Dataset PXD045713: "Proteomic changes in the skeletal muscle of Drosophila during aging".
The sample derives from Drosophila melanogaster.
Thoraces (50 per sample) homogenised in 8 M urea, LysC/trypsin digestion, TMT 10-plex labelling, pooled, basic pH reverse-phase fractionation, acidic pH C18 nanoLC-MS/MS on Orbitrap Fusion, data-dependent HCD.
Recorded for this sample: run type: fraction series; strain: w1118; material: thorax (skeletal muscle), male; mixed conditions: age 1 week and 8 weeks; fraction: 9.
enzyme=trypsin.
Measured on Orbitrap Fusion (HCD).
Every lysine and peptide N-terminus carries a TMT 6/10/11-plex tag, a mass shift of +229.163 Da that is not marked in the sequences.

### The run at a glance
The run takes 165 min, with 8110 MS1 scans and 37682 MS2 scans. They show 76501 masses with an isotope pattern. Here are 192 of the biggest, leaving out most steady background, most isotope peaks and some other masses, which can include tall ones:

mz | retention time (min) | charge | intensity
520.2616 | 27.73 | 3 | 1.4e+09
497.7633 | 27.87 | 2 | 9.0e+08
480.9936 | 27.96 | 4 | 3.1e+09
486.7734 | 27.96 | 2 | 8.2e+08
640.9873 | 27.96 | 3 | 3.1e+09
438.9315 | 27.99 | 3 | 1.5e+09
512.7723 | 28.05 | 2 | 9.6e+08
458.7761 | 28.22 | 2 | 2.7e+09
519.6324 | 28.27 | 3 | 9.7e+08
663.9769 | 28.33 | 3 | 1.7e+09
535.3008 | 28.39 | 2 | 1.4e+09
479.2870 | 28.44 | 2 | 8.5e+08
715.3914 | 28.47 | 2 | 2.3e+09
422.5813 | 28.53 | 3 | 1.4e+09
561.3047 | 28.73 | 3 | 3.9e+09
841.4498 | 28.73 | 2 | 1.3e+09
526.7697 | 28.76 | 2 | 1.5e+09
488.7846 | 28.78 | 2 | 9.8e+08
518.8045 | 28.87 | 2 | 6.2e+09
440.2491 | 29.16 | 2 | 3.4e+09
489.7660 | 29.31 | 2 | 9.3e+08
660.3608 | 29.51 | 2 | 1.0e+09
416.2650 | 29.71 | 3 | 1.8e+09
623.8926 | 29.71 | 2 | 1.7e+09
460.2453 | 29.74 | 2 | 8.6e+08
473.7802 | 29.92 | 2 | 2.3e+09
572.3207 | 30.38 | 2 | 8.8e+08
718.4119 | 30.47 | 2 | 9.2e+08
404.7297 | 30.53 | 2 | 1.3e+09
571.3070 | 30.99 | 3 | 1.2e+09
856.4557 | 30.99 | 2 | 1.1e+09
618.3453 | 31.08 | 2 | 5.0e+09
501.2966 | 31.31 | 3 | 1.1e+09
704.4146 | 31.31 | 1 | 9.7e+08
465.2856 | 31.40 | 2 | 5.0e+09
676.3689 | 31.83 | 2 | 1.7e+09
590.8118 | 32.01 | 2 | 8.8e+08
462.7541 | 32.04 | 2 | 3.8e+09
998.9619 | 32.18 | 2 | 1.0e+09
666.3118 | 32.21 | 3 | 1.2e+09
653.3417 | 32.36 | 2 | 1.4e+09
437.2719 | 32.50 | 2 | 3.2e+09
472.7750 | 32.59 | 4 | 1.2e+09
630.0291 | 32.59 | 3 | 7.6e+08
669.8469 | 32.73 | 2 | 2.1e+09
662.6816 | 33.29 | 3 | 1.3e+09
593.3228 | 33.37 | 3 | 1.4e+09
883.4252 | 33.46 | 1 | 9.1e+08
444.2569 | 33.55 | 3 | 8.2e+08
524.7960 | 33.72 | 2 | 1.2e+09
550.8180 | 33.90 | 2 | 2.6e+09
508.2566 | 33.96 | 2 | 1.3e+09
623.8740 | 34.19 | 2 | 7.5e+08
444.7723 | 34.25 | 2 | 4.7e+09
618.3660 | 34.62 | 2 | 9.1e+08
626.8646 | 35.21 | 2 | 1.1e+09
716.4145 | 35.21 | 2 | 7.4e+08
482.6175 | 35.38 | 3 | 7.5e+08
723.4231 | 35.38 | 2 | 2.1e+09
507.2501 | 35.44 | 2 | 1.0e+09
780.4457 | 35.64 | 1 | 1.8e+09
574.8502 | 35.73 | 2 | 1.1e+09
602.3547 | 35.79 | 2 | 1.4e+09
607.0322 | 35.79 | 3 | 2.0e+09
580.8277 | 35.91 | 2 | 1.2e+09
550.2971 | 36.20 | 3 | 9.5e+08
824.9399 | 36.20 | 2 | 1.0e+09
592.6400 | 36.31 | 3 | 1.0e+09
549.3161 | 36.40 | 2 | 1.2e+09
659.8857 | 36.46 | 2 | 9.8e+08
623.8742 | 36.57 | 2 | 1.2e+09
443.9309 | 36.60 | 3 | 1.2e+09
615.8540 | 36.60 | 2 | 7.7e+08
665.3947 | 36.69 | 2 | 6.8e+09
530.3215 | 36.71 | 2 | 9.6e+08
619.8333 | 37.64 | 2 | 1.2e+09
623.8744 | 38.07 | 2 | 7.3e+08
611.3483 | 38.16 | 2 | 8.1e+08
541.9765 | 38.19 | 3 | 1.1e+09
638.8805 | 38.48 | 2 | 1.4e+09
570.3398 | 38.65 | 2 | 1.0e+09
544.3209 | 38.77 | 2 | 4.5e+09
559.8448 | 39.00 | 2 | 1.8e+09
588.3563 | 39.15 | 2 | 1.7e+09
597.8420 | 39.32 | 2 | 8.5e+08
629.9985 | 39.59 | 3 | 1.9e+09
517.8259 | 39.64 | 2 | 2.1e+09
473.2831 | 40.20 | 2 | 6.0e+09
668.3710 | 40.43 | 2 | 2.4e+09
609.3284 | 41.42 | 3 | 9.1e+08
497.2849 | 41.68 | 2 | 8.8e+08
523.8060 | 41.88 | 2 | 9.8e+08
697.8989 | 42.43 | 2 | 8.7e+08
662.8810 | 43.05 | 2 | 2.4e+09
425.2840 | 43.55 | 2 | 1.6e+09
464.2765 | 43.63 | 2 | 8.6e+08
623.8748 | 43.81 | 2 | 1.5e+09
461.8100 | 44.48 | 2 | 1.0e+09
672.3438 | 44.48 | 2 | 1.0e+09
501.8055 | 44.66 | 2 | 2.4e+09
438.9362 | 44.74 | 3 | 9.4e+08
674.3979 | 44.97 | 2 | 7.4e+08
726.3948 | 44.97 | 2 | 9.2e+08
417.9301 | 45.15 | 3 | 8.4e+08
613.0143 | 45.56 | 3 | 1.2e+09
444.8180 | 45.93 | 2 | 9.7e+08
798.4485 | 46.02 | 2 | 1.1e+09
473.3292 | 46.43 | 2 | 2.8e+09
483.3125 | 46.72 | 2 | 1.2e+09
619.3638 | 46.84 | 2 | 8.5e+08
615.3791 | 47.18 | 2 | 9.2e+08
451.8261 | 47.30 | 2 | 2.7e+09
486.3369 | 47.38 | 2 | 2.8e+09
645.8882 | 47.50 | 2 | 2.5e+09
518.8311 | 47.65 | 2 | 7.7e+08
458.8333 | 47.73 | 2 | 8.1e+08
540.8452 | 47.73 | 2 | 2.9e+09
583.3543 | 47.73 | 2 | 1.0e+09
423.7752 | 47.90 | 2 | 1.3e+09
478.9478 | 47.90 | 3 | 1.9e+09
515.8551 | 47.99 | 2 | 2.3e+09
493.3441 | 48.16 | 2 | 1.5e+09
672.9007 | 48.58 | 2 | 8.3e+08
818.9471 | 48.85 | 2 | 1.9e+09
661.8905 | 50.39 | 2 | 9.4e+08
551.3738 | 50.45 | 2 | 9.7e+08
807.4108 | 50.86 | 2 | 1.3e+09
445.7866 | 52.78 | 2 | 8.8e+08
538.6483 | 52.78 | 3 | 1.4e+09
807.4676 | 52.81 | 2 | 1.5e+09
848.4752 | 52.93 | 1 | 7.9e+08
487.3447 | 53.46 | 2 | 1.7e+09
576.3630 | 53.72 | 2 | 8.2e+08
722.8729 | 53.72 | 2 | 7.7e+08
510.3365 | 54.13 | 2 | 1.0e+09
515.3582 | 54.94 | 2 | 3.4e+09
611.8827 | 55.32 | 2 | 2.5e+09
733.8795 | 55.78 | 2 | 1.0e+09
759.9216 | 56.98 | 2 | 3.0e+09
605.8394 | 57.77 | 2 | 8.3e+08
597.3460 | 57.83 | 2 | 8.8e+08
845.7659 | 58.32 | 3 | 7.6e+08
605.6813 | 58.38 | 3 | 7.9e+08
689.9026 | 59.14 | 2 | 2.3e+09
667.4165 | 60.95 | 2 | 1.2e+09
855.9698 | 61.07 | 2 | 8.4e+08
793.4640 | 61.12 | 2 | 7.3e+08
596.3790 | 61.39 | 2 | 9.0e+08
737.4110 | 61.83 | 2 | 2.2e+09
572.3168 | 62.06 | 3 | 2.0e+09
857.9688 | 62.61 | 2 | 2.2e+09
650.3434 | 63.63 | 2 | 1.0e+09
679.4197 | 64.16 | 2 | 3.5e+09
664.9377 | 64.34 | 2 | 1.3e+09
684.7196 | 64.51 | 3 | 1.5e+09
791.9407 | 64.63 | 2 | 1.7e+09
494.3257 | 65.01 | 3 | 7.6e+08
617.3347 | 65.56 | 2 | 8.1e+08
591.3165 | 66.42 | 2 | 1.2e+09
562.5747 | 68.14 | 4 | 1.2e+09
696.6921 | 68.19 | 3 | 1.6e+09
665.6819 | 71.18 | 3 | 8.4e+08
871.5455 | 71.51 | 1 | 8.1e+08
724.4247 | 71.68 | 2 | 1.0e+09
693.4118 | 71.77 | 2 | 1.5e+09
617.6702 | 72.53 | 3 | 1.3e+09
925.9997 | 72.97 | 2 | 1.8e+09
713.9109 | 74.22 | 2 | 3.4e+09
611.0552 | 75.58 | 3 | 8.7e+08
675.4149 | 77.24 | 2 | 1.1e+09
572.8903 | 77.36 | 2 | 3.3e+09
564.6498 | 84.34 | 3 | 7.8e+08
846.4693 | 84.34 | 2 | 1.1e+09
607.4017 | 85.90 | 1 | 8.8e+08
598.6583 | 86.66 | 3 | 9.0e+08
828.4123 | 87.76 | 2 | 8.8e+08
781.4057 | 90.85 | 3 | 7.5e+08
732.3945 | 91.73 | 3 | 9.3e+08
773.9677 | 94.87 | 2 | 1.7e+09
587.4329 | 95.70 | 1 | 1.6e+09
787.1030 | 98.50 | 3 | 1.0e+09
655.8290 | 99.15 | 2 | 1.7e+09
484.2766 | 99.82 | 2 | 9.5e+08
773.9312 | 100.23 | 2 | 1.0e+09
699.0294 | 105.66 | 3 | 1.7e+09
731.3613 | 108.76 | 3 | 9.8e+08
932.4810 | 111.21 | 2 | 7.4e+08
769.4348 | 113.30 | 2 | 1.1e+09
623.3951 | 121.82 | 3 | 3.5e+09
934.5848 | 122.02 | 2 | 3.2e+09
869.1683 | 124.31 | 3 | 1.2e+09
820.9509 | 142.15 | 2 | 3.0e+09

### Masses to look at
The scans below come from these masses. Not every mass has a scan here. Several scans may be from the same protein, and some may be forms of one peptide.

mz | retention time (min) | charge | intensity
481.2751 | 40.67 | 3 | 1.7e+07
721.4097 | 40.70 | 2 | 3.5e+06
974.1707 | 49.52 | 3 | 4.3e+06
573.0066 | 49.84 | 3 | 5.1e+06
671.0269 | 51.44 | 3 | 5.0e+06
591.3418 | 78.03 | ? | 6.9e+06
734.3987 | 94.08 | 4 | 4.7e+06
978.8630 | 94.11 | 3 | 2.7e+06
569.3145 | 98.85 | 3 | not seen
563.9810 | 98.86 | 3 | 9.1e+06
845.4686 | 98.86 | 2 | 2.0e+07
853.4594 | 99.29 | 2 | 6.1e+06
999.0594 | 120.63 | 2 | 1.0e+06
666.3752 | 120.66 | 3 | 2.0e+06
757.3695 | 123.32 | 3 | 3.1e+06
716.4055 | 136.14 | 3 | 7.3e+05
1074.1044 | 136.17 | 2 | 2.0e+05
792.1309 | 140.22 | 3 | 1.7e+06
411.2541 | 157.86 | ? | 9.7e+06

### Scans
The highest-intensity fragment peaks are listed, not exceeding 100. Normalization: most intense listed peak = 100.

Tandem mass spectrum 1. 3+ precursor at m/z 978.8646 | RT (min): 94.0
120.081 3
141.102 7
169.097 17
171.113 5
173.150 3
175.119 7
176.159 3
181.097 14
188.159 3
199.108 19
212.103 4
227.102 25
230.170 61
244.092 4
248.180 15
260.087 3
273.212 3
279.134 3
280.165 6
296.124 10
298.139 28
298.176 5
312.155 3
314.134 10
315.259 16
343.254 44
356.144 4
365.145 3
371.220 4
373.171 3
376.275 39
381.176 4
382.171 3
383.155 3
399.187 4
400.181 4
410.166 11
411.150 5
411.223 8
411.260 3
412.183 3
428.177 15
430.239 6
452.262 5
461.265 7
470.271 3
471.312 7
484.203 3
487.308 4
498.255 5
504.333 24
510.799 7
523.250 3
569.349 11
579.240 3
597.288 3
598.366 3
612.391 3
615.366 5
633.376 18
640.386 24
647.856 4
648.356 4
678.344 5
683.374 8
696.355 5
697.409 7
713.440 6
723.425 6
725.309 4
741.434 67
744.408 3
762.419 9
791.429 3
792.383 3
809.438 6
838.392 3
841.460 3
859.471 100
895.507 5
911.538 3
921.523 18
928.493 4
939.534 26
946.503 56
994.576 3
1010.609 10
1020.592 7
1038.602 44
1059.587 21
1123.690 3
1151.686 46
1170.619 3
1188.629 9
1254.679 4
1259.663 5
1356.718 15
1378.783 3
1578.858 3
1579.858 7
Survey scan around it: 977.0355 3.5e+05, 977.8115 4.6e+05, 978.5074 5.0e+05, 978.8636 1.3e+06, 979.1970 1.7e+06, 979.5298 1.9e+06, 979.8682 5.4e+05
Ranking: {"IPEATPTVLPESNPAELSPEEQK": 0.99}
Matched peaks: 141.102: int(PA-CO); 169.097: int(PA); 171.113: int(TP-CO); 181.097: int(TP-H2O); 199.108: int(TP); 212.103: int(NP); 227.102: int(PE); 230.170: tag ion; 280.165: int(PTV-H2O); 296.124: int(PES-H2O); 298.139: int(PEA); 298.176: int(PTV); 314.134: int(PES); 315.259: a1+; 343.254: b1+; 356.144: int(PEE); 376.275: y1+; 399.187: int(PEAT); 411.223: int(PAEL); 411.260: int(PTVL); 412.183: int(NPAE); 428.177: int(PESN); 430.239: y5++; 484.203: int(PEEQ); 487.308: y2-NH3+; 498.255: int(PAELS); 504.333: y2+; 569.349: b3+; 597.288: int(PEATPT); 612.391: a4+; 615.366: y3-H2O+; 633.376: y3+; 640.386: b4+; 713.440: a5+; 723.425: b5-H2O+; 741.434: b5+; 744.408: y4-H2O+; 762.419: y4+; 841.460: y5-H2O+; 859.471: y5+; 911.538: a7+; 921.523: b7-H2O+; 928.493: y6-H2O+; 939.534: b7+; 946.503: y6+; 1010.609: a8+; 1020.592: b8-H2O+; 1038.602: b8+; 1059.587: y7+; 1123.690: a9+; 1151.686: b9+; 1170.619: y8-H2O+; 1188.629: y8+; 1259.663: y9+; 1356.718: y10+; 1578.858: b13+

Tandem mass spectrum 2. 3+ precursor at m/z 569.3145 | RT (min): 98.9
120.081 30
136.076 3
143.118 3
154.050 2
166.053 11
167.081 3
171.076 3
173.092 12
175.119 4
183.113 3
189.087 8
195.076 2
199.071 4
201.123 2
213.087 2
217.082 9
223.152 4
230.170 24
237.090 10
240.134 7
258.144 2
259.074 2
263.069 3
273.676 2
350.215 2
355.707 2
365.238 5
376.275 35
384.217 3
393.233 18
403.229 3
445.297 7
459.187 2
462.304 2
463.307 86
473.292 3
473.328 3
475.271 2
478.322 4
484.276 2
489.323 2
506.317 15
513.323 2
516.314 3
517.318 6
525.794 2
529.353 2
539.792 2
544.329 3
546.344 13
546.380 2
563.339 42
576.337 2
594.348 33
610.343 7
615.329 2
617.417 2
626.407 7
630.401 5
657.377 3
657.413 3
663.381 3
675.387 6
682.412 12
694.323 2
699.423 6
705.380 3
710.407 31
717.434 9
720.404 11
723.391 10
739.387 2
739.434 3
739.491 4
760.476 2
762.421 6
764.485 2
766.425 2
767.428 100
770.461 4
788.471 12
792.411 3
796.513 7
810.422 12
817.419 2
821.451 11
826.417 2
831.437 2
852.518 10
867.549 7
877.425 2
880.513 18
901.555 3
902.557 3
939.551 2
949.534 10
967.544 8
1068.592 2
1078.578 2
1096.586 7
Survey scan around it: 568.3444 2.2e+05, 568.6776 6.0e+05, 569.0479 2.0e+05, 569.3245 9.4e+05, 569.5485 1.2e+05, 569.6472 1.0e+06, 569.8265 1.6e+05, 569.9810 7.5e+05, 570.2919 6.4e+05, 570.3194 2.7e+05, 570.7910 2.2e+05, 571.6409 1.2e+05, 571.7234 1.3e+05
Ranking: {"YIGFGLSEM[Oxidation]SK": 0.99}
Matched peaks: 120.081: immonium F; 136.076: immonium Y; 183.113: int(LS-H2O); 189.087: int(SE-CO); 199.071: int(SE-H2O); 201.123: int(LS); 217.082: int(SE); 223.152: y2-H2O++; 230.170: tag ion; 240.134: int(GLS-H2O); 258.144: int(GLS); 365.238: a1+; 376.275: y1+; 393.233: b1+; 445.297: y2-H2O+; 463.307: y2+; 478.322: a2+; 506.317: b2+; 546.344: y3-CH4SO+; 563.339: b3+; 610.343: y3+; 675.387: y4-CH4SO+; 682.412: a4+; 710.407: b4+; 739.387: y4+; 739.434: a5+; 762.421: y5-CH4SO+; 767.428: b5+; 826.417: y5+; 852.518: a6+; 880.513: b6+; 939.551: a7+; 949.534: b7-H2O+; 967.544: b7+; 1068.592: a8+; 1078.578: b8-H2O+; 1096.586: b8+

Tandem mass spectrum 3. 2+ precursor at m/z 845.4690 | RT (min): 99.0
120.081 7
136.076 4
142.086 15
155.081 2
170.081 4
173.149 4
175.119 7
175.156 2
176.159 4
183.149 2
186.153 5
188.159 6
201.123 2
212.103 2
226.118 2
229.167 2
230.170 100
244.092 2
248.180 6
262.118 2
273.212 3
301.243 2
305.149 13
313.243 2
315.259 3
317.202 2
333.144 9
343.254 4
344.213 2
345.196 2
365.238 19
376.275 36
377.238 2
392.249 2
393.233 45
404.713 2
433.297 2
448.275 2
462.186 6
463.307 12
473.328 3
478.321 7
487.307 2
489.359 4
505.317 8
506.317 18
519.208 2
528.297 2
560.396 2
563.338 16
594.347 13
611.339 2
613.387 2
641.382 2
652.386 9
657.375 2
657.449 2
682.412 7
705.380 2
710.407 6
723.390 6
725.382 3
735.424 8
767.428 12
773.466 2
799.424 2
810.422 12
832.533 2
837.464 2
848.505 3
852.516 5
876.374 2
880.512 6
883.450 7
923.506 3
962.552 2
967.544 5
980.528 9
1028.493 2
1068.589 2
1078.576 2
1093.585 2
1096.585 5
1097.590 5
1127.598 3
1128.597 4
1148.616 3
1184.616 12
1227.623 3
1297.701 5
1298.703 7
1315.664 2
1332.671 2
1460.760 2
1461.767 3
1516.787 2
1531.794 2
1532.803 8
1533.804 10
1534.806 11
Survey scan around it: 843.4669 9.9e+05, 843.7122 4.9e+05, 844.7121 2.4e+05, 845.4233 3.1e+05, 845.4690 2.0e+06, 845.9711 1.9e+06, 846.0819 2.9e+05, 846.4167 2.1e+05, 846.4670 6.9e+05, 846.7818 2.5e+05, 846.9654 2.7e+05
Compared with scan 2, the neutral mass is about 16.00 Da lighter. Recurring here: that scan's b3+, b4+, b5+, b6+, b7+, b8+, y1+ and y2+. Moved by the same mass: scan 2's y3+ to 594.347, y4+ to 723.390, y5+ to 810.422.
Ranking: {"YIGFGLSEMSK": 0.99}
Matched peaks: 120.081: immonium F; 136.076: immonium Y; 201.123: int(LS); 230.170: tag ion; 262.118: int(GFG); 365.238: a1+; 376.275: y1+; 393.233: b1+; 463.307: y2+; 478.321: a2+; 506.317: b2+; 563.338: b3+; 594.347: y3+; 682.412: a4+; 705.380: y4-H2O+; 710.407: b4+; 723.390: y4+; 767.428: b5+; 810.422: y5+; 852.516: a6+; 880.512: b6+; 923.506: y6+; 967.544: b7+; 980.528: y7+; 1068.589: a8+; 1078.576: b8-H2O+; 1096.585: b8+; 1097.590: b8+ iso1; 1127.598: y8+; 1128.597: y8+ iso1; 1184.616: y9+; 1227.623: b9+; 1297.701: y10+; 1298.703: y10+ iso1

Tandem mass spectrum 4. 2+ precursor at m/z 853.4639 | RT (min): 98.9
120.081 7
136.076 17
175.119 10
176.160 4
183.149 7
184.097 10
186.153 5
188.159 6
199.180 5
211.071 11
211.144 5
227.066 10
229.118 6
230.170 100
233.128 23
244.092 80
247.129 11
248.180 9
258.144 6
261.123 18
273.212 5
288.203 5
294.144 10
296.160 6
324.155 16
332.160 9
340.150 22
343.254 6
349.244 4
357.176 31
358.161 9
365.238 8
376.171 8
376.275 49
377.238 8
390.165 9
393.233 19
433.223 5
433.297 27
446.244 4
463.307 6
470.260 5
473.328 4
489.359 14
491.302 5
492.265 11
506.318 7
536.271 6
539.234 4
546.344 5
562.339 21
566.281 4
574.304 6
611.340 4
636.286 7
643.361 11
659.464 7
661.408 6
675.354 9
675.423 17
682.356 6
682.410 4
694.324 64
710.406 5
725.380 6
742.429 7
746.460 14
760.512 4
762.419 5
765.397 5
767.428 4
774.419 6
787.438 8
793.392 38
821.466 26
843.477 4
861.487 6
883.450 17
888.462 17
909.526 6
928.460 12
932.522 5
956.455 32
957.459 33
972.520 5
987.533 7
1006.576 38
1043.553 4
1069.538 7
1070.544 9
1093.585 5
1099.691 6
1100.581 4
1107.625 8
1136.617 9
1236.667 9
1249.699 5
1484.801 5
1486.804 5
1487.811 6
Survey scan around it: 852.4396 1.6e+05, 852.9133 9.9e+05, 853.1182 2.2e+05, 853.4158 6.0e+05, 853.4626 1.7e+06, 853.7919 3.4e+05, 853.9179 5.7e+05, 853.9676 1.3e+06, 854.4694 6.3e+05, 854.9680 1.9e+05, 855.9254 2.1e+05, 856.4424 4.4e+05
Same neutral mass as scan 2, in a different charge state and at about the same time. Shared peaks include that scan's b1+, b2+, b4+, b5+, y1+ and y2+.
Ranking: {"YIGFGLSEM[Oxidation]SK": 0.90}
Matched peaks: 120.081: immonium F; 136.076: immonium Y; 230.170: tag ion; 365.238: a1+; 376.275: y1+; 393.233: b1+; 463.307: y2+; 506.318: b2+; 546.344: y3-CH4SO+; 682.410: a4+; 710.406: b4+; 762.419: y5-CH4SO+; 767.428: b5+; 821.466: precursor-CH4SO++; 932.522: y7-CH4SO+; 1136.617: y9-CH4SO+; 1249.699: y10-CH4SO+

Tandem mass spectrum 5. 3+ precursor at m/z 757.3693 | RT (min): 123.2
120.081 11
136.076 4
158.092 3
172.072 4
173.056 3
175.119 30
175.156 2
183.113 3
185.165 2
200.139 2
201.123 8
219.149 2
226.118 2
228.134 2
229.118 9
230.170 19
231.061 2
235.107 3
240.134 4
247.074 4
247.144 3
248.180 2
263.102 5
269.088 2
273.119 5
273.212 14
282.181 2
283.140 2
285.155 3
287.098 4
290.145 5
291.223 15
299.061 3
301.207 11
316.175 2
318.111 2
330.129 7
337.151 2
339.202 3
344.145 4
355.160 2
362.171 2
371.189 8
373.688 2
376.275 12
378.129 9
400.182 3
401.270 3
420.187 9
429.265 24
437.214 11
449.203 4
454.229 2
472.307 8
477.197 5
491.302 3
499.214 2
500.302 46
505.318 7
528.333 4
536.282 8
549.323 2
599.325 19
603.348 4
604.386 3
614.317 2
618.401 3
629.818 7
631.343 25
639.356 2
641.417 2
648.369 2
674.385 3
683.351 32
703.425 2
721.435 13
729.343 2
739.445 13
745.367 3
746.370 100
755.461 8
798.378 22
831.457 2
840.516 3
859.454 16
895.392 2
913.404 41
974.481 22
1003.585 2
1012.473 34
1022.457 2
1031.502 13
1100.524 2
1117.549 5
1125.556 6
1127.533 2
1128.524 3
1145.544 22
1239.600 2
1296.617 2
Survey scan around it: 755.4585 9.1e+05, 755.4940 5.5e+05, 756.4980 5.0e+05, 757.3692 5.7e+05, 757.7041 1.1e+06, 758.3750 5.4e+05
Ranking: {"AQAMDLDGNLVDDFVFDR": 0.99}
Matched peaks: 120.081: immonium F; 158.092: y1-NH3+; 172.072: int(GN); 173.056: int(DG); 175.119: y1+; 200.139: int(NL-CO); 201.123: int(DL-CO); 219.149: int(FV-CO); 228.134: int(NL); 229.118: int(DL); 230.170: tag ion; 231.061: int(DD); 235.107: int(DF-CO); 247.074: int(MD); 247.144: int(FV); 263.102: int(DF); 273.119: y2-NH3+; 273.212: a1+; 285.155: int(GNL); 287.098: int(DGN); 290.145: y2+; 301.207: b1+; 318.111: int(AMD); 330.129: int(VDD); 344.145: int(DLD); 362.171: int(DFV); 378.129: int(DDF); 400.182: int(LDGN); 401.270: a2+; 420.187: y3-NH3+; 429.265: b2+; 437.214: y3+; 472.307: a3+; 477.197: int(VDDF); 500.302: b3+; 536.282: y4+; 603.348: a4+; 614.317: b4-NH3+; 631.343: b4+; 683.351: y5+; 729.343: b5-NH3+; 746.370: b5+; 798.378: y6+; 831.457: a6+; 859.454: b6+; 895.392: y7-H2O+; 913.404: y7+; 974.481: b7+; 1012.473: y8+; 1031.502: b8+; 1117.549: a9+; 1125.556: y9+; 1127.533: b9-H2O+; 1128.524: b9-NH3+; 1145.544: b9+; 1239.600: y10+; 1296.617: y11+

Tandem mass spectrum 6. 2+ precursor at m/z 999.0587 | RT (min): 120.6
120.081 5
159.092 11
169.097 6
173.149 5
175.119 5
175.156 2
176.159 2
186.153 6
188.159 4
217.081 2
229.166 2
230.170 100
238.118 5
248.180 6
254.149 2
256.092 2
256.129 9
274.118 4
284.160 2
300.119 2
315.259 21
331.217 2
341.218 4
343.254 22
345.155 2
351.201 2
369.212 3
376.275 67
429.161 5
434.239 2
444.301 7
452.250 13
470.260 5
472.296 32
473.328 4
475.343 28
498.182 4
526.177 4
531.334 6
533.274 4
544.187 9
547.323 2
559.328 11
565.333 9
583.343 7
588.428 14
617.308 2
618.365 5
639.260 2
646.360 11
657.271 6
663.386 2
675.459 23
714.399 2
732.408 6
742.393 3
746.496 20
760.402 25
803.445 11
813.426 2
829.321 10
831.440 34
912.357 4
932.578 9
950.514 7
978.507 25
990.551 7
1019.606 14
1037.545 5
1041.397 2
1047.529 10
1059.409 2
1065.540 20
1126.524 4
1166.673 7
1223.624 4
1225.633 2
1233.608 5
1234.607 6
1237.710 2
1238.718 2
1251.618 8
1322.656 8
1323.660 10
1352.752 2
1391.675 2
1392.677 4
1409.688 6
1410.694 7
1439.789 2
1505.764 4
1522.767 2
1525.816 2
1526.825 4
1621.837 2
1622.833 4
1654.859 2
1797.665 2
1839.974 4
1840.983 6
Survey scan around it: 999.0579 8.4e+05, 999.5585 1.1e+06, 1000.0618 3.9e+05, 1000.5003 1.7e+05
Ranking: {"LESSNAFSWASLVK": 0.99}
Matched peaks: 120.081: immonium F; 159.092: immonium W; 217.081: int(ES); 230.170: tag ion; 274.118: int(SW); 315.259: a1+; 343.254: b1+; 345.155: int(SWA); 376.275: y1+; 444.301: a2+; 472.296: b2+; 475.343: y2+; 531.334: a3+; 559.328: b3+; 588.428: y3+; 618.365: a4+; 646.360: b4+; 675.459: y4+; 732.408: a5+; 742.393: b5-H2O+; 746.496: y5+; 760.402: b5+; 803.445: a6+; 813.426: b6-H2O+; 831.440: b6+; 932.578: y6+; 950.514: a7+; 978.507: b7+; 990.551: precursor-NH3++; 1019.606: y7+; 1037.545: a8+; 1047.529: b8-H2O+; 1065.540: b8+; 1166.673: y8+; 1223.624: a9+; 1233.608: b9-H2O+; 1234.607: b9-H2O+ iso1; 1237.710: y9+; 1238.718: y9+ iso1; 1251.618: b9+; 1322.656: b10+; 1323.660: b10+ iso1; 1391.675: b11-H2O+; 1409.688: b11+; 1410.694: b11+ iso1; 1522.767: b12+; 1525.816: y12+; 1621.837: b13+; 1654.859: y13+

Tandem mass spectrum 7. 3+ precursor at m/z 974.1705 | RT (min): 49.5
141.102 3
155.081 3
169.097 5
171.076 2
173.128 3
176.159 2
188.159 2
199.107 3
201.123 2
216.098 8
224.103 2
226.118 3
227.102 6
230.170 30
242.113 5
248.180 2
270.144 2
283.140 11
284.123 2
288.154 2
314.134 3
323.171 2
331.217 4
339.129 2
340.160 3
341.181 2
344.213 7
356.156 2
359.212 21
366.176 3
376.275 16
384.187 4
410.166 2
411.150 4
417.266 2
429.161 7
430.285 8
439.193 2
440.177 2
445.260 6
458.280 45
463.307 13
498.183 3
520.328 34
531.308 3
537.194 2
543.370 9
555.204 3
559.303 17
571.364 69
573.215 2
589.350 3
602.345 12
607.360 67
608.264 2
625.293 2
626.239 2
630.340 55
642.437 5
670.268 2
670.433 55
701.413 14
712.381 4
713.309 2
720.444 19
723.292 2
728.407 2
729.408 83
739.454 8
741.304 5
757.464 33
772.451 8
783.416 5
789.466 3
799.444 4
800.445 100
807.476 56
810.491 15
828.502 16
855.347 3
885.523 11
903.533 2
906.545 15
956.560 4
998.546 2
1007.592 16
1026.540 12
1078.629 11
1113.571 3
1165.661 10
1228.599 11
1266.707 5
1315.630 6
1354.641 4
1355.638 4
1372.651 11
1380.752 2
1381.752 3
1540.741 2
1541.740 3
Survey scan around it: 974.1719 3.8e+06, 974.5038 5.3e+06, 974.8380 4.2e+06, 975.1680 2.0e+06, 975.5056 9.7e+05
Ranking: {"NTNAVAPESDSGPANTSATVSISGSK": 0.99}
Matched peaks: 141.102: int(AP-CO); 155.081: int(GP); 169.097: int(AP); 173.128: int(TV-CO); 199.107: int(PE-CO); 201.123: int(TV); 216.098: int(TN); 224.103: int(SGP-H2O); 226.118: int(GPA); 227.102: int(PE); 230.170: tag ion; 242.113: int(SGP); 270.144: int(TVS-H2O); 283.140: int(PAN); 288.154: int(TVS); 314.134: int(PES); 340.160: int(GPAN); 344.213: b1+; 376.275: y1+; 384.187: int(PANT); 417.266: a2+; 429.161: int(PESD); 445.260: b2+; 463.307: y2+; 520.328: y3+; 531.308: a3+; 559.303: b3+; 573.215: int(PESDSG); 589.350: y4-H2O+; 602.345: a4+; 607.360: y4+; 630.340: b4+; 701.413: a5+; 712.381: b5-NH3+; 720.444: y5+; 729.408: b5+; 772.451: a6+; 783.416: b6-NH3+; 789.466: y6-H2O+; 800.445: b6+; 807.476: y6+; 906.545: y7+; 998.546: a8+; 1007.592: y8+; 1026.540: b8+; 1078.629: y9+; 1113.571: b9+; 1165.661: y10+; 1228.599: b10+; 1266.707: y11+; 1315.630: b11+; 1354.641: b12-H2O+; 1355.638: b12-H2O+ iso1; 1372.651: b12+; 1380.752: y12+; 1381.752: y12+ iso1; 1540.741: b14+; 1541.740: b14+ iso1

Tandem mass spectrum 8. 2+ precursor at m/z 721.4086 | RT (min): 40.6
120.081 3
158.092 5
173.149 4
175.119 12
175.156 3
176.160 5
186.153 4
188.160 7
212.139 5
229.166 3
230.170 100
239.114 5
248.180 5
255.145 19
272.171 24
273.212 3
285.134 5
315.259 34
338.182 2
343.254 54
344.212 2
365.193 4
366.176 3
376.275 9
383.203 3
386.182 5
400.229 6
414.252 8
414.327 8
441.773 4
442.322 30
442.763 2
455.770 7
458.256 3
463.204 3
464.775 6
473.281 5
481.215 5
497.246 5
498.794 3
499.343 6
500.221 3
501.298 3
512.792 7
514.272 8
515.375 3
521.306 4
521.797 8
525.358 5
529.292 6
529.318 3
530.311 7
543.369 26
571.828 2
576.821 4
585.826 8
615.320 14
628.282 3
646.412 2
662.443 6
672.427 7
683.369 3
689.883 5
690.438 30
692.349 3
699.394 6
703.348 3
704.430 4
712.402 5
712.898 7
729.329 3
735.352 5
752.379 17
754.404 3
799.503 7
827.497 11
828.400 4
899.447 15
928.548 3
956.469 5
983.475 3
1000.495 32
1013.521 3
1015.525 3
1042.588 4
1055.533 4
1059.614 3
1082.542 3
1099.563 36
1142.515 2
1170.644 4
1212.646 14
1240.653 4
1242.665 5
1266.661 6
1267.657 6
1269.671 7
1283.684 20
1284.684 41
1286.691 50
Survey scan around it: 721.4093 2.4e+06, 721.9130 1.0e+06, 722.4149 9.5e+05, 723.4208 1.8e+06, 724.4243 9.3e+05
Ranking: {"LVTFHTNQPR": 0.99}
Matched peaks: 120.081: immonium F; 158.092: y1-NH3+; 175.119: y1+; 230.170: tag ion; 239.114: int(HT); 255.145: y2-NH3+; 272.171: y2+; 285.134: int(FH); 315.259: a1+; 343.254: b1+; 383.203: y3-NH3+; 386.182: int(TFH); 400.229: y3+; 414.252: b5++; 414.327: a2+; 442.322: b2+; 455.770: b6-H2O++; 464.775: b6++; 481.215: int(HTNQ); 497.246: y4-NH3+; 500.221: int(FHTN); 512.792: b7-H2O++; 514.272: y4+; 515.375: a3+; 521.797: b7++; 525.358: b3-H2O+; 543.369: b3+; 576.821: b8-H2O++; 585.826: b8++; 615.320: y5+; 662.443: a4+; 672.427: b4-H2O+; 690.438: b4+; 712.402: precursor-H2O++; 712.898: precursor-NH3++; 735.352: y6-NH3+; 752.379: y6+; 799.503: a5+; 827.497: b5+; 899.447: y7+; 928.548: b6+; 983.475: y8-NH3+; 1000.495: y8+; 1042.588: b7+; 1082.542: y9-NH3+; 1099.563: y9+; 1170.644: b8+

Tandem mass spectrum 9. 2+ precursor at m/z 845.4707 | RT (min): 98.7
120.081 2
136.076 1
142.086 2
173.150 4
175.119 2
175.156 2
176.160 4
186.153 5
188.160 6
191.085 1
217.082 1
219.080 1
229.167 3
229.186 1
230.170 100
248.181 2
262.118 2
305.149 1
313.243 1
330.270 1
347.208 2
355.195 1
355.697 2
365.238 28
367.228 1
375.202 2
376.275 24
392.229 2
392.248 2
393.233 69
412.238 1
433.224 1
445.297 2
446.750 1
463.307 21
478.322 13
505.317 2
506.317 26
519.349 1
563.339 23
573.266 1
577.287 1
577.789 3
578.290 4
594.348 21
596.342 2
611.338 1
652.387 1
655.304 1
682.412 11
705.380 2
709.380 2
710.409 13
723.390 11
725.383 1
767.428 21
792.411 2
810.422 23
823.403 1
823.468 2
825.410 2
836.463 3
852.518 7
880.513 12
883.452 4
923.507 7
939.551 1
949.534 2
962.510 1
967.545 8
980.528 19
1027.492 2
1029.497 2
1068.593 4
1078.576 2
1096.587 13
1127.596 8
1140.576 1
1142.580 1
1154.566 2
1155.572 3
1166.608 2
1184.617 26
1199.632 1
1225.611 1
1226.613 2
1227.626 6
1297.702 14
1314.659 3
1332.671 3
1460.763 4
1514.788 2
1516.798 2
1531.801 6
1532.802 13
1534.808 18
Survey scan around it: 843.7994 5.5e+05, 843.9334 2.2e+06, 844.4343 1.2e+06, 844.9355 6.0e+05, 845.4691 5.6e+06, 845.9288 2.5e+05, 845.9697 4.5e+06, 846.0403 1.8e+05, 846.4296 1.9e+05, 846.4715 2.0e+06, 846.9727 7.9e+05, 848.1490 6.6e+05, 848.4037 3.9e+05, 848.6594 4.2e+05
Same precursor as scan 3 and at about the same time. Shared peaks include scan 3's y3+, y4+, y5+, y6+, y7+, y8+, y9+ and y10+.
Ranking: {"YIGFGLSEMSK": 0.99}
Matched peaks: 120.081: immonium F; 136.076: immonium Y; 191.085: int(MS-CO); 217.082: int(SE); 219.080: int(MS); 230.170: tag ion; 262.118: int(GFG); 365.238: a1+; 375.202: int(IGFG); 376.275: y1+; 393.233: b1+; 445.297: y2-H2O+; 463.307: y2+; 478.322: a2+; 506.317: b2+; 563.339: b3+; 594.348: y3+; 682.412: a4+; 705.380: y4-H2O+; 710.409: b4+; 723.390: y4+; 767.428: b5+; 792.411: y5-H2O+; 810.422: y5+; 836.463: precursor-H2O++; 852.518: a6+; 880.513: b6+; 923.507: y6+; 939.551: a7+; 949.534: b7-H2O+; 962.510: y7-H2O+; 967.545: b7+; 980.528: y7+; 1068.593: a8+; 1078.576: b8-H2O+; 1096.587: b8+; 1127.596: y8+; 1166.608: y9-H2O+; 1184.617: y9+; 1199.632: a9+; 1227.626: b9+; 1297.702: y10+; 1314.659: b10+

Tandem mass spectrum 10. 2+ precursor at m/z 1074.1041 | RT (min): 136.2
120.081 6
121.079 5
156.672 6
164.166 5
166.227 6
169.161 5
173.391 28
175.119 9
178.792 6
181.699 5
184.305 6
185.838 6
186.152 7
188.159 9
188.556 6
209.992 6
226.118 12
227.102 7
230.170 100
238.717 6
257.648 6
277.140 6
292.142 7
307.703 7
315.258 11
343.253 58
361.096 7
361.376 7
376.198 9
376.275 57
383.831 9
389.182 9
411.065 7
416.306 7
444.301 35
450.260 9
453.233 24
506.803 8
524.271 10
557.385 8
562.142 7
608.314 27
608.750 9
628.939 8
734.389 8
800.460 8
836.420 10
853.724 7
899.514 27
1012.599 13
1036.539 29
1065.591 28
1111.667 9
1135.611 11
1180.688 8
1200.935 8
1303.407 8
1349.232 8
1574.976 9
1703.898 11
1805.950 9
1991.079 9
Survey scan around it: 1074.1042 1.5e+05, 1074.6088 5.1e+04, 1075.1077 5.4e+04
Ranking: {"LTLNNNLVSIVESQAFR": 0.99}
Matched peaks: 120.081: immonium F; 175.119: y1+; 230.170: tag ion; 315.258: a1+; 343.253: b1+; 376.198: y3-NH3+; 416.306: a2+; 444.301: b2+; 557.385: b3+; 608.314: y5+; 836.420: y7+; 899.514: b6+; 1012.599: b7+; 1036.539: y9+; 1065.591: precursor-NH3++; 1111.667: b8+; 1135.611: y10+; 1180.688: b9-H2O+; 1703.898: y15+

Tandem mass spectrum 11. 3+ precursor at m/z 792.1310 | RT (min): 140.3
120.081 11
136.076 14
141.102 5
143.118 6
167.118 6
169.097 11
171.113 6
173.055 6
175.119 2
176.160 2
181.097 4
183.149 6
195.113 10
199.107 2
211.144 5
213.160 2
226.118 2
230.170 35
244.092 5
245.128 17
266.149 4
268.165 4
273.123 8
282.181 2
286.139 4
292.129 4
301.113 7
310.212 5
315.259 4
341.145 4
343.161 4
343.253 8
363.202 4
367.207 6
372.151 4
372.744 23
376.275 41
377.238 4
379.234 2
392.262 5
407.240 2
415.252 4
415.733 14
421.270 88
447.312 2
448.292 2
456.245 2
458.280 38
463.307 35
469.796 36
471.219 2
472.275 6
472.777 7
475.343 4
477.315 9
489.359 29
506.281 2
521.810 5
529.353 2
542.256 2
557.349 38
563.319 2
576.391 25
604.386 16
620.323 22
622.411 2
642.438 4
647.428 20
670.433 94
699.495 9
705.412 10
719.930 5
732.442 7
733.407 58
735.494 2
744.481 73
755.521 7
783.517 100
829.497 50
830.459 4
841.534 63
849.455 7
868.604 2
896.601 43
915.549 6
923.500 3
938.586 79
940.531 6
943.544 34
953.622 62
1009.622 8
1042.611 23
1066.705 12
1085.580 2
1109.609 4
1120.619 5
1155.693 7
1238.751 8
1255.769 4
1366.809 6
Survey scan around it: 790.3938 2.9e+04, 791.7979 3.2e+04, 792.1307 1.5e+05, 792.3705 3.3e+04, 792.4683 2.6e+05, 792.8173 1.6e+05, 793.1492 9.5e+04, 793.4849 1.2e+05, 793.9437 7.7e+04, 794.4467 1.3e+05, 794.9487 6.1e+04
Ranking: {"FENLPIVLVYQPQDLK": 0.99}
Matched peaks: 120.081: immonium F; 136.076: immonium Y; 230.170: tag ion; 310.212: int(PIV); 341.145: int(PQD); 376.275: y1+; 377.238: b1+; 415.252: y5++; 489.359: y2+; 506.281: b2+; 604.386: y3+; 620.323: b3+; 705.412: a4+; 732.442: y4+; 733.407: b4+; 829.497: y5+; 830.459: b5+; 915.549: a6+; 940.531: y6-NH3+; 943.544: b6+; 1042.611: b7+; 1120.619: y7+; 1155.693: b8+
Likely co-fragmented peptide: IDVLIIGIGDQAPPPALSK, charge 3, m/z 792.48; its peaks: 458.280: b2+; 463.307: y2+; 557.349: b3+; 576.391: y3+; 647.428: y4+; 670.433: b4+; 744.481: y5+; 783.517: b5+; 841.534: y6+; 896.601: b6+; 938.586: y7+; 953.622: b7+; 1009.622: y8+; 1066.705: b8+; 1238.751: b10+; 1366.809: b11+

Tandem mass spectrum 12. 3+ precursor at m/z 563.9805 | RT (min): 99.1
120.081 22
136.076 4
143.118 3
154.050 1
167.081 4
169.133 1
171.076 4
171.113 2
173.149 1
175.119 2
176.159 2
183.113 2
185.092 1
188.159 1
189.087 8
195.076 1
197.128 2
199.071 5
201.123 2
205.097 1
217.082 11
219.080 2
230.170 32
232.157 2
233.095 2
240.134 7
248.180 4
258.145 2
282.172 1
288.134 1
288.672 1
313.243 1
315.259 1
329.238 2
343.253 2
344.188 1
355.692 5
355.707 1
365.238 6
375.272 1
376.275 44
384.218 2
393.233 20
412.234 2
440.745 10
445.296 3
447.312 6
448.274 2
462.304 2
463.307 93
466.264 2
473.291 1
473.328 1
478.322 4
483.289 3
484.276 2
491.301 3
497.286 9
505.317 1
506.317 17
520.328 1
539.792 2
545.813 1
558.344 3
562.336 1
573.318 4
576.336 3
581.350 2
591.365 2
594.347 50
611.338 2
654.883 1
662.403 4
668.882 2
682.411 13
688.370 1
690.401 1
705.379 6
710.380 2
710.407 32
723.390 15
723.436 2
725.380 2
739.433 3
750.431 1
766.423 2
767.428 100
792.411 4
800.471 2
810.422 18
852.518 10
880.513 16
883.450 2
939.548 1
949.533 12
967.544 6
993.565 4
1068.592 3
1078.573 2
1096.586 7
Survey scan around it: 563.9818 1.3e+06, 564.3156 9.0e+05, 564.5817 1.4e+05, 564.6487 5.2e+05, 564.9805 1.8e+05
Same neutral mass as scan 3, at another charge and at about the same time. The peaks in common include scan 3's b6+, b7+, b8+, y1+, y2+, y3+, y4+ and y5+.
Ranking: {"YIGFGLSEMSK": 0.99}
Matched peaks: 120.081: immonium F; 136.076: immonium Y; 143.118: int(IG-CO); 171.113: int(IG); 183.113: int(LS-H2O); 189.087: int(SE-CO); 199.071: int(SE-H2O); 201.123: int(LS); 205.097: int(GF); 217.082: int(SE); 219.080: int(MS); 230.170: tag ion; 232.157: y2++; 240.134: int(GLS-H2O); 258.145: int(GLS); 288.672: y3-H2O++; 365.238: a1+; 376.275: y1+; 393.233: b1+; 445.296: y2-H2O+; 463.307: y2+; 478.322: a2+; 506.317: b2+; 576.336: y3-H2O+; 594.347: y3+; 682.411: a4+; 705.379: y4-H2O+; 710.407: b4+; 723.390: y4+; 739.433: a5+; 767.428: b5+; 792.411: y5-H2O+; 810.422: y5+; 852.518: a6+; 880.513: b6+; 939.548: a7+; 949.533: b7-H2O+; 967.544: b7+; 1068.592: a8+; 1078.573: b8-H2O+; 1096.586: b8+

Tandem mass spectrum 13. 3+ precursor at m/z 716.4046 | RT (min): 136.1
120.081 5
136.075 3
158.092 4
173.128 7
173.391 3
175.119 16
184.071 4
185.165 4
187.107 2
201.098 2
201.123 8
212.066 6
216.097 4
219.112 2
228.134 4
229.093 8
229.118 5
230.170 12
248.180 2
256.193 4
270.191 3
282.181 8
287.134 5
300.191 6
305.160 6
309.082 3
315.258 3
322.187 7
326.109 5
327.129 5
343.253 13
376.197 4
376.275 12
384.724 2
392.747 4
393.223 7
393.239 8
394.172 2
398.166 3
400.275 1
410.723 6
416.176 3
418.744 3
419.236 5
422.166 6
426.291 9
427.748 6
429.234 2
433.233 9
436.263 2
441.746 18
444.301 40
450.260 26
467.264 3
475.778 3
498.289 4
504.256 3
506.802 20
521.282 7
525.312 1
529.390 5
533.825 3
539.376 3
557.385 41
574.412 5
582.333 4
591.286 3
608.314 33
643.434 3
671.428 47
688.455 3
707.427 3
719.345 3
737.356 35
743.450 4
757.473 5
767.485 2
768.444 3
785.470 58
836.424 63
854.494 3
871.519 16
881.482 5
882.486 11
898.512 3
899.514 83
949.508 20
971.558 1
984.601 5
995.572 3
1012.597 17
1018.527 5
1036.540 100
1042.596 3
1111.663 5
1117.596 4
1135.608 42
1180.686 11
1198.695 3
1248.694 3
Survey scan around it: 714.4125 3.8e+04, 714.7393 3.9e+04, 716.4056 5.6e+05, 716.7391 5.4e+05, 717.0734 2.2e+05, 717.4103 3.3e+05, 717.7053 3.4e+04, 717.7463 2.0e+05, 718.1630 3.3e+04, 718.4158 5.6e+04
The same neutral mass as scan 10, in a different charge state and at about the same time. Shared peaks include that scan's b6+, b7+, b8+, y1+, y5+, y7+, y9+ and y10+.
Ranking: {"LTLNNNLVSIVESQAFR": 0.99}
Matched peaks: 120.081: immonium F; 158.092: y1-NH3+; 173.128: int(SI-CO); 175.119: y1+; 187.107: int(VS); 201.098: int(NN-CO); 201.123: int(SI); 216.097: int(SQ); 219.112: int(AF); 228.134: int(LN); 229.093: int(NN); 229.118: int(VE); 230.170: tag ion; 282.181: int(LVS-H2O); 287.134: int(SQA); 300.191: int(LVS); 305.160: y2-NH3+; 315.258: a1+; 322.187: y2+; 343.253: b1+; 376.197: y3-NH3+; 393.223: y3+; 416.176: int(ESQA); 426.291: b2-H2O+; 429.234: int(SIVE); 444.301: b2+; 504.256: y4-NH3+; 521.282: y4+; 529.390: a3+; 539.376: b3-H2O+; 557.385: b3+; 591.286: y5-NH3+; 608.314: y5+; 643.434: a4+; 671.428: b4+; 719.345: y6-H2O+; 737.356: y6+; 757.473: a5+; 768.444: b5-NH3+; 785.470: b5+; 836.424: y7+; 871.519: a6+; 882.486: b6-NH3+; 899.514: b6+; 949.508: y8+; 984.601: a7+; 995.572: b7-NH3+; 1012.597: b7+; 1018.527: y9-H2O+; 1036.540: y9+; 1111.663: b8+; 1117.596: y10-H2O+; 1135.608: y10+; 1180.686: b9-H2O+; 1198.695: b9+; 1248.694: y11+

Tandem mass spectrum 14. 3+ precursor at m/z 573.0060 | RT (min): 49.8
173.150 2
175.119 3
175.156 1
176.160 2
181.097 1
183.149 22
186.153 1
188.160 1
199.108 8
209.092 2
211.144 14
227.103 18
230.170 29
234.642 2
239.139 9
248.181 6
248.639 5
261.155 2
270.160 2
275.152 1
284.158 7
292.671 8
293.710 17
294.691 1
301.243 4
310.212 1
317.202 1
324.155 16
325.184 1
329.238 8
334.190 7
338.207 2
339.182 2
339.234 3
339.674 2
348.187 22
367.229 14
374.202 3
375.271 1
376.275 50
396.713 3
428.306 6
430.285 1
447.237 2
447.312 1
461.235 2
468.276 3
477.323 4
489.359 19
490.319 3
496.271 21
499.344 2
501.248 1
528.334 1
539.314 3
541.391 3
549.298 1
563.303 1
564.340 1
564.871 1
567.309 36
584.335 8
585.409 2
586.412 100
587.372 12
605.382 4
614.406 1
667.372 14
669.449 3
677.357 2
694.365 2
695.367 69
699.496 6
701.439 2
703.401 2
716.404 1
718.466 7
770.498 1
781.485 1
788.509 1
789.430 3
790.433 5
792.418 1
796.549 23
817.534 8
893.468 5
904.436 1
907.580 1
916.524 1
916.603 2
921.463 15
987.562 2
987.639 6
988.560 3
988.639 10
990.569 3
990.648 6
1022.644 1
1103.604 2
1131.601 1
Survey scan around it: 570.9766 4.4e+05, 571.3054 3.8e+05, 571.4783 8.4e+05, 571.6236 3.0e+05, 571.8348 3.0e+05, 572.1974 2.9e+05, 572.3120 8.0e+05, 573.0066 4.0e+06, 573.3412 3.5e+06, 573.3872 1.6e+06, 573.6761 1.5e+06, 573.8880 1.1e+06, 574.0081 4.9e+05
Ranking: {"HEAQPEPLPIK": 0.99}
Matched peaks: 183.149: int(PL-CO); 199.108: int(PE-CO); 209.092: int(PE-H2O); 211.144: int(PL); 227.103: int(PE); 230.170: tag ion; 248.639: b2++; 275.152: b3-H2O++; 284.158: b3++; 293.710: y3++; 324.155: int(PEP); 339.182: b4-H2O++; 339.234: a1+; 339.674: b4-NH3++; 348.187: b4++; 367.229: b1+; 376.275: y1+; 396.713: b5++; 461.235: b6++; 468.276: a2+; 489.359: y2+; 496.271: b2+; 501.248: b7-NH3++; 539.314: a3+; 549.298: b3-H2O+; 567.309: b3+; 586.412: y3+; 667.372: a4+; 677.357: b4-H2O+; 695.367: b4+; 699.496: y4+; 792.418: b5+; 796.549: y5+; 893.468: a6+; 904.436: b6-NH3+; 907.580: y6-H2O+; 921.463: b6+; 1022.644: y7+; 1103.604: a8+; 1131.601: b8+

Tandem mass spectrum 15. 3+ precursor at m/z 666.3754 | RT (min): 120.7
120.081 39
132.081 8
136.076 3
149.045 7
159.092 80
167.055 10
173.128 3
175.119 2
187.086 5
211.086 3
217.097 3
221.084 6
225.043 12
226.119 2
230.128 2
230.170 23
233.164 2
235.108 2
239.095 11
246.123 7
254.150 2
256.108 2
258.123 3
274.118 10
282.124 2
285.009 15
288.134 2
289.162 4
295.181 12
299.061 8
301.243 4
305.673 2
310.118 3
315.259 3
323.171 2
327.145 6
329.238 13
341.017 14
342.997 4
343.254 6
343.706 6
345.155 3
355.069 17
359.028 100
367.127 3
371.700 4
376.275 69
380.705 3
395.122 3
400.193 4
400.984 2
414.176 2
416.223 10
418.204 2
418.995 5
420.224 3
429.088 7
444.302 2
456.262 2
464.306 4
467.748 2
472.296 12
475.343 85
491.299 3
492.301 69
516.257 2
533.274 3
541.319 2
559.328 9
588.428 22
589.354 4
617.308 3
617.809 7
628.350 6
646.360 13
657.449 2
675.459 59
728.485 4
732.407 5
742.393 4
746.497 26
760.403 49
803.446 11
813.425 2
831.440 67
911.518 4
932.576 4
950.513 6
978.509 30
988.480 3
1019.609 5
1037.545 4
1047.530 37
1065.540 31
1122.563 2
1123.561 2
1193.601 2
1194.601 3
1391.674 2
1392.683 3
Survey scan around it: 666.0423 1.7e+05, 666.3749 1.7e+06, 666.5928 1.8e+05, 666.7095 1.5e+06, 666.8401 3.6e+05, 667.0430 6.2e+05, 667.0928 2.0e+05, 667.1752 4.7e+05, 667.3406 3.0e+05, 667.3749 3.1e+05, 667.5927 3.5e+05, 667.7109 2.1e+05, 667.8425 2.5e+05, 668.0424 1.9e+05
The same neutral mass as scan 6, at another charge and at about the same time. Shared peaks include that scan's b8+, y1+, y2+, y3+, y4+, y5+, y6+ and y7+.
Ranking: {"LESSNAFSWASLVK": 0.99}
Matched peaks: 120.081: immonium F; 159.092: immonium W; 217.097: int(FS-H2O); 230.128: int(WA-CO); 230.170: tag ion; 235.108: int(FS); 246.123: int(SW-CO); 256.108: int(SW-H2O); 258.123: int(WA); 274.118: int(SW); 315.259: a1+; 327.145: int(SWA-H2O); 343.254: b1+; 345.155: int(SWA); 376.275: y1+; 444.302: a2+; 472.296: b2+; 475.343: y2+; 541.319: b3-H2O+; 559.328: b3+; 588.428: y3+; 628.350: b4-H2O+; 646.360: b4+; 657.449: y4-H2O+; 675.459: y4+; 728.485: y5-H2O+; 732.407: a5+; 742.393: b5-H2O+; 746.497: y5+; 760.403: b5+; 803.446: a6+; 813.425: b6-H2O+; 831.440: b6+; 932.576: y6+; 950.513: a7+; 978.509: b7+; 1019.609: y7+; 1037.545: a8+; 1047.530: b8-H2O+; 1065.540: b8+; 1391.674: b11-H2O+; 1392.683: b11-H2O+ iso1

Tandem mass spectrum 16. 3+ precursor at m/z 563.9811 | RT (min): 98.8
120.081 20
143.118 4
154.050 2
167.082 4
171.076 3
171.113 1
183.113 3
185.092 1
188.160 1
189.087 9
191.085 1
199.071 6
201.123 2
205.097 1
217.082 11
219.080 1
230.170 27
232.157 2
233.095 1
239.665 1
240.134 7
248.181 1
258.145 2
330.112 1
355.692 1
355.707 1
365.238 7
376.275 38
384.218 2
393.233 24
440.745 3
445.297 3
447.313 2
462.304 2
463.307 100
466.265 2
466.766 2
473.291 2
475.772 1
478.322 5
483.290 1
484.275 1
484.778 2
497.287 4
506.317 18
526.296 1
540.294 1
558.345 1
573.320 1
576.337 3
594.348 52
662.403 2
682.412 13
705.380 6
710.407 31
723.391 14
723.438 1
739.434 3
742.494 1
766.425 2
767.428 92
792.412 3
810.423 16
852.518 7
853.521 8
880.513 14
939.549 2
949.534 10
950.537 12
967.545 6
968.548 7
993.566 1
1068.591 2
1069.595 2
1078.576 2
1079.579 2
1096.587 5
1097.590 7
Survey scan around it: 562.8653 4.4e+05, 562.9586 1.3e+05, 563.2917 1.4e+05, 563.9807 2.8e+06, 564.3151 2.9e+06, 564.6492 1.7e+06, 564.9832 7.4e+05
The same precursor as scan 12 and at about the same time. Shared peaks include scan 12's b7+, b8+, y1+, y2+, y2++, y3+, y4+ and y5+.
Ranking: {"YIGFGLSEMSK": 0.99}
Matched peaks: 120.081: immonium F; 143.118: int(IG-CO); 171.113: int(IG); 183.113: int(LS-H2O); 189.087: int(SE-CO); 191.085: int(MS-CO); 199.071: int(SE-H2O); 201.123: int(LS); 205.097: int(GF); 217.082: int(SE); 219.080: int(MS); 230.170: tag ion; 232.157: y2++; 240.134: int(GLS-H2O); 258.145: int(GLS); 365.238: a1+; 376.275: y1+; 393.233: b1+; 445.297: y2-H2O+; 463.307: y2+; 478.322: a2+; 506.317: b2+; 576.337: y3-H2O+; 594.348: y3+; 682.412: a4+; 705.380: y4-H2O+; 710.407: b4+; 723.391: y4+; 739.434: a5+; 767.428: b5+; 792.412: y5-H2O+; 810.423: y5+; 852.518: a6+; 853.521: a6+ iso1; 880.513: b6+; 939.549: a7+; 949.534: b7-H2O+; 950.537: b7-H2O+ iso1; 967.545: b7+; 968.548: b7+ iso1; 1068.591: a8+; 1069.595: a8+ iso1; 1078.576: b8-H2O+; 1079.579: b8-H2O+ iso1; 1096.587: b8+; 1097.590: b8+ iso1

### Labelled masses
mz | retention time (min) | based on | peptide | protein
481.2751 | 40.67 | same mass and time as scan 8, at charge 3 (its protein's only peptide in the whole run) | LVTFHTNQPR | LD44267p (Q9VI53) (rests on one peptide)
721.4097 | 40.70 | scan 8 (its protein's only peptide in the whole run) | LVTFHTNQPR | LD44267p (Q9VI53) (rests on one peptide)
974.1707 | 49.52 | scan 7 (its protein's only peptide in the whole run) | NTNAVAPESDSGPANTSATVSISGSK | moody (rests on one peptide)
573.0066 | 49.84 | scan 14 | HEAQPEPLPIK | Msp300
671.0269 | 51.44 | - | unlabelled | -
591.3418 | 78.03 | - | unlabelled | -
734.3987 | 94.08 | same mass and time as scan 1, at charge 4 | IPEATPTVLPESNPAELSPEEQK | Msp300
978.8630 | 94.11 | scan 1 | IPEATPTVLPESNPAELSPEEQK | Msp300
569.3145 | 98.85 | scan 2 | YIGFGLSEM[Oxidation]SK | L2HGDH
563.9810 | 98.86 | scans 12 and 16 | YIGFGLSEMSK | L2HGDH
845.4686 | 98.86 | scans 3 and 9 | YIGFGLSEMSK | L2HGDH
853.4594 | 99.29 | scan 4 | YIGFGLSEM[Oxidation]SK | L2HGDH
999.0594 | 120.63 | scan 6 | LESSNAFSWASLVK | Msp300
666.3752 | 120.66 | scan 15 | LESSNAFSWASLVK | Msp300
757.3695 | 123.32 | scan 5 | AQAMDLDGNLVDDFVFDR | L2HGDH
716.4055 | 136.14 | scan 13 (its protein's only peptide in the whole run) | LTLNNNLVSIVESQAFR | 18w (rests on one peptide)
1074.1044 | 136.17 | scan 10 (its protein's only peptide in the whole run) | LTLNNNLVSIVESQAFR | 18w (rests on one peptide)
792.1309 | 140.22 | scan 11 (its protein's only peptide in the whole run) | FENLPIVLVYQPQDLK | RhoGAPp190 (rests on one peptide)
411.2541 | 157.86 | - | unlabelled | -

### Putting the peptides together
- Scans 1, 6, 14 and 15: 3 peptides of Muscle-specific protein 300 kDa, isoform G (Msp300, M9MRJ4). These scans cover residues 1140-1150, 2484-2506 and 3869-3882 of its 13540 residues.
- Scans 2, 3, 4, 5, 9, 12 and 16: 2 peptides of L-2-hydroxyglutarate dehydrogenase, mitochondrial (L2HGDH, Q9VJ28). These scans cover residues 352-362 and 394-411 of its 455 residues.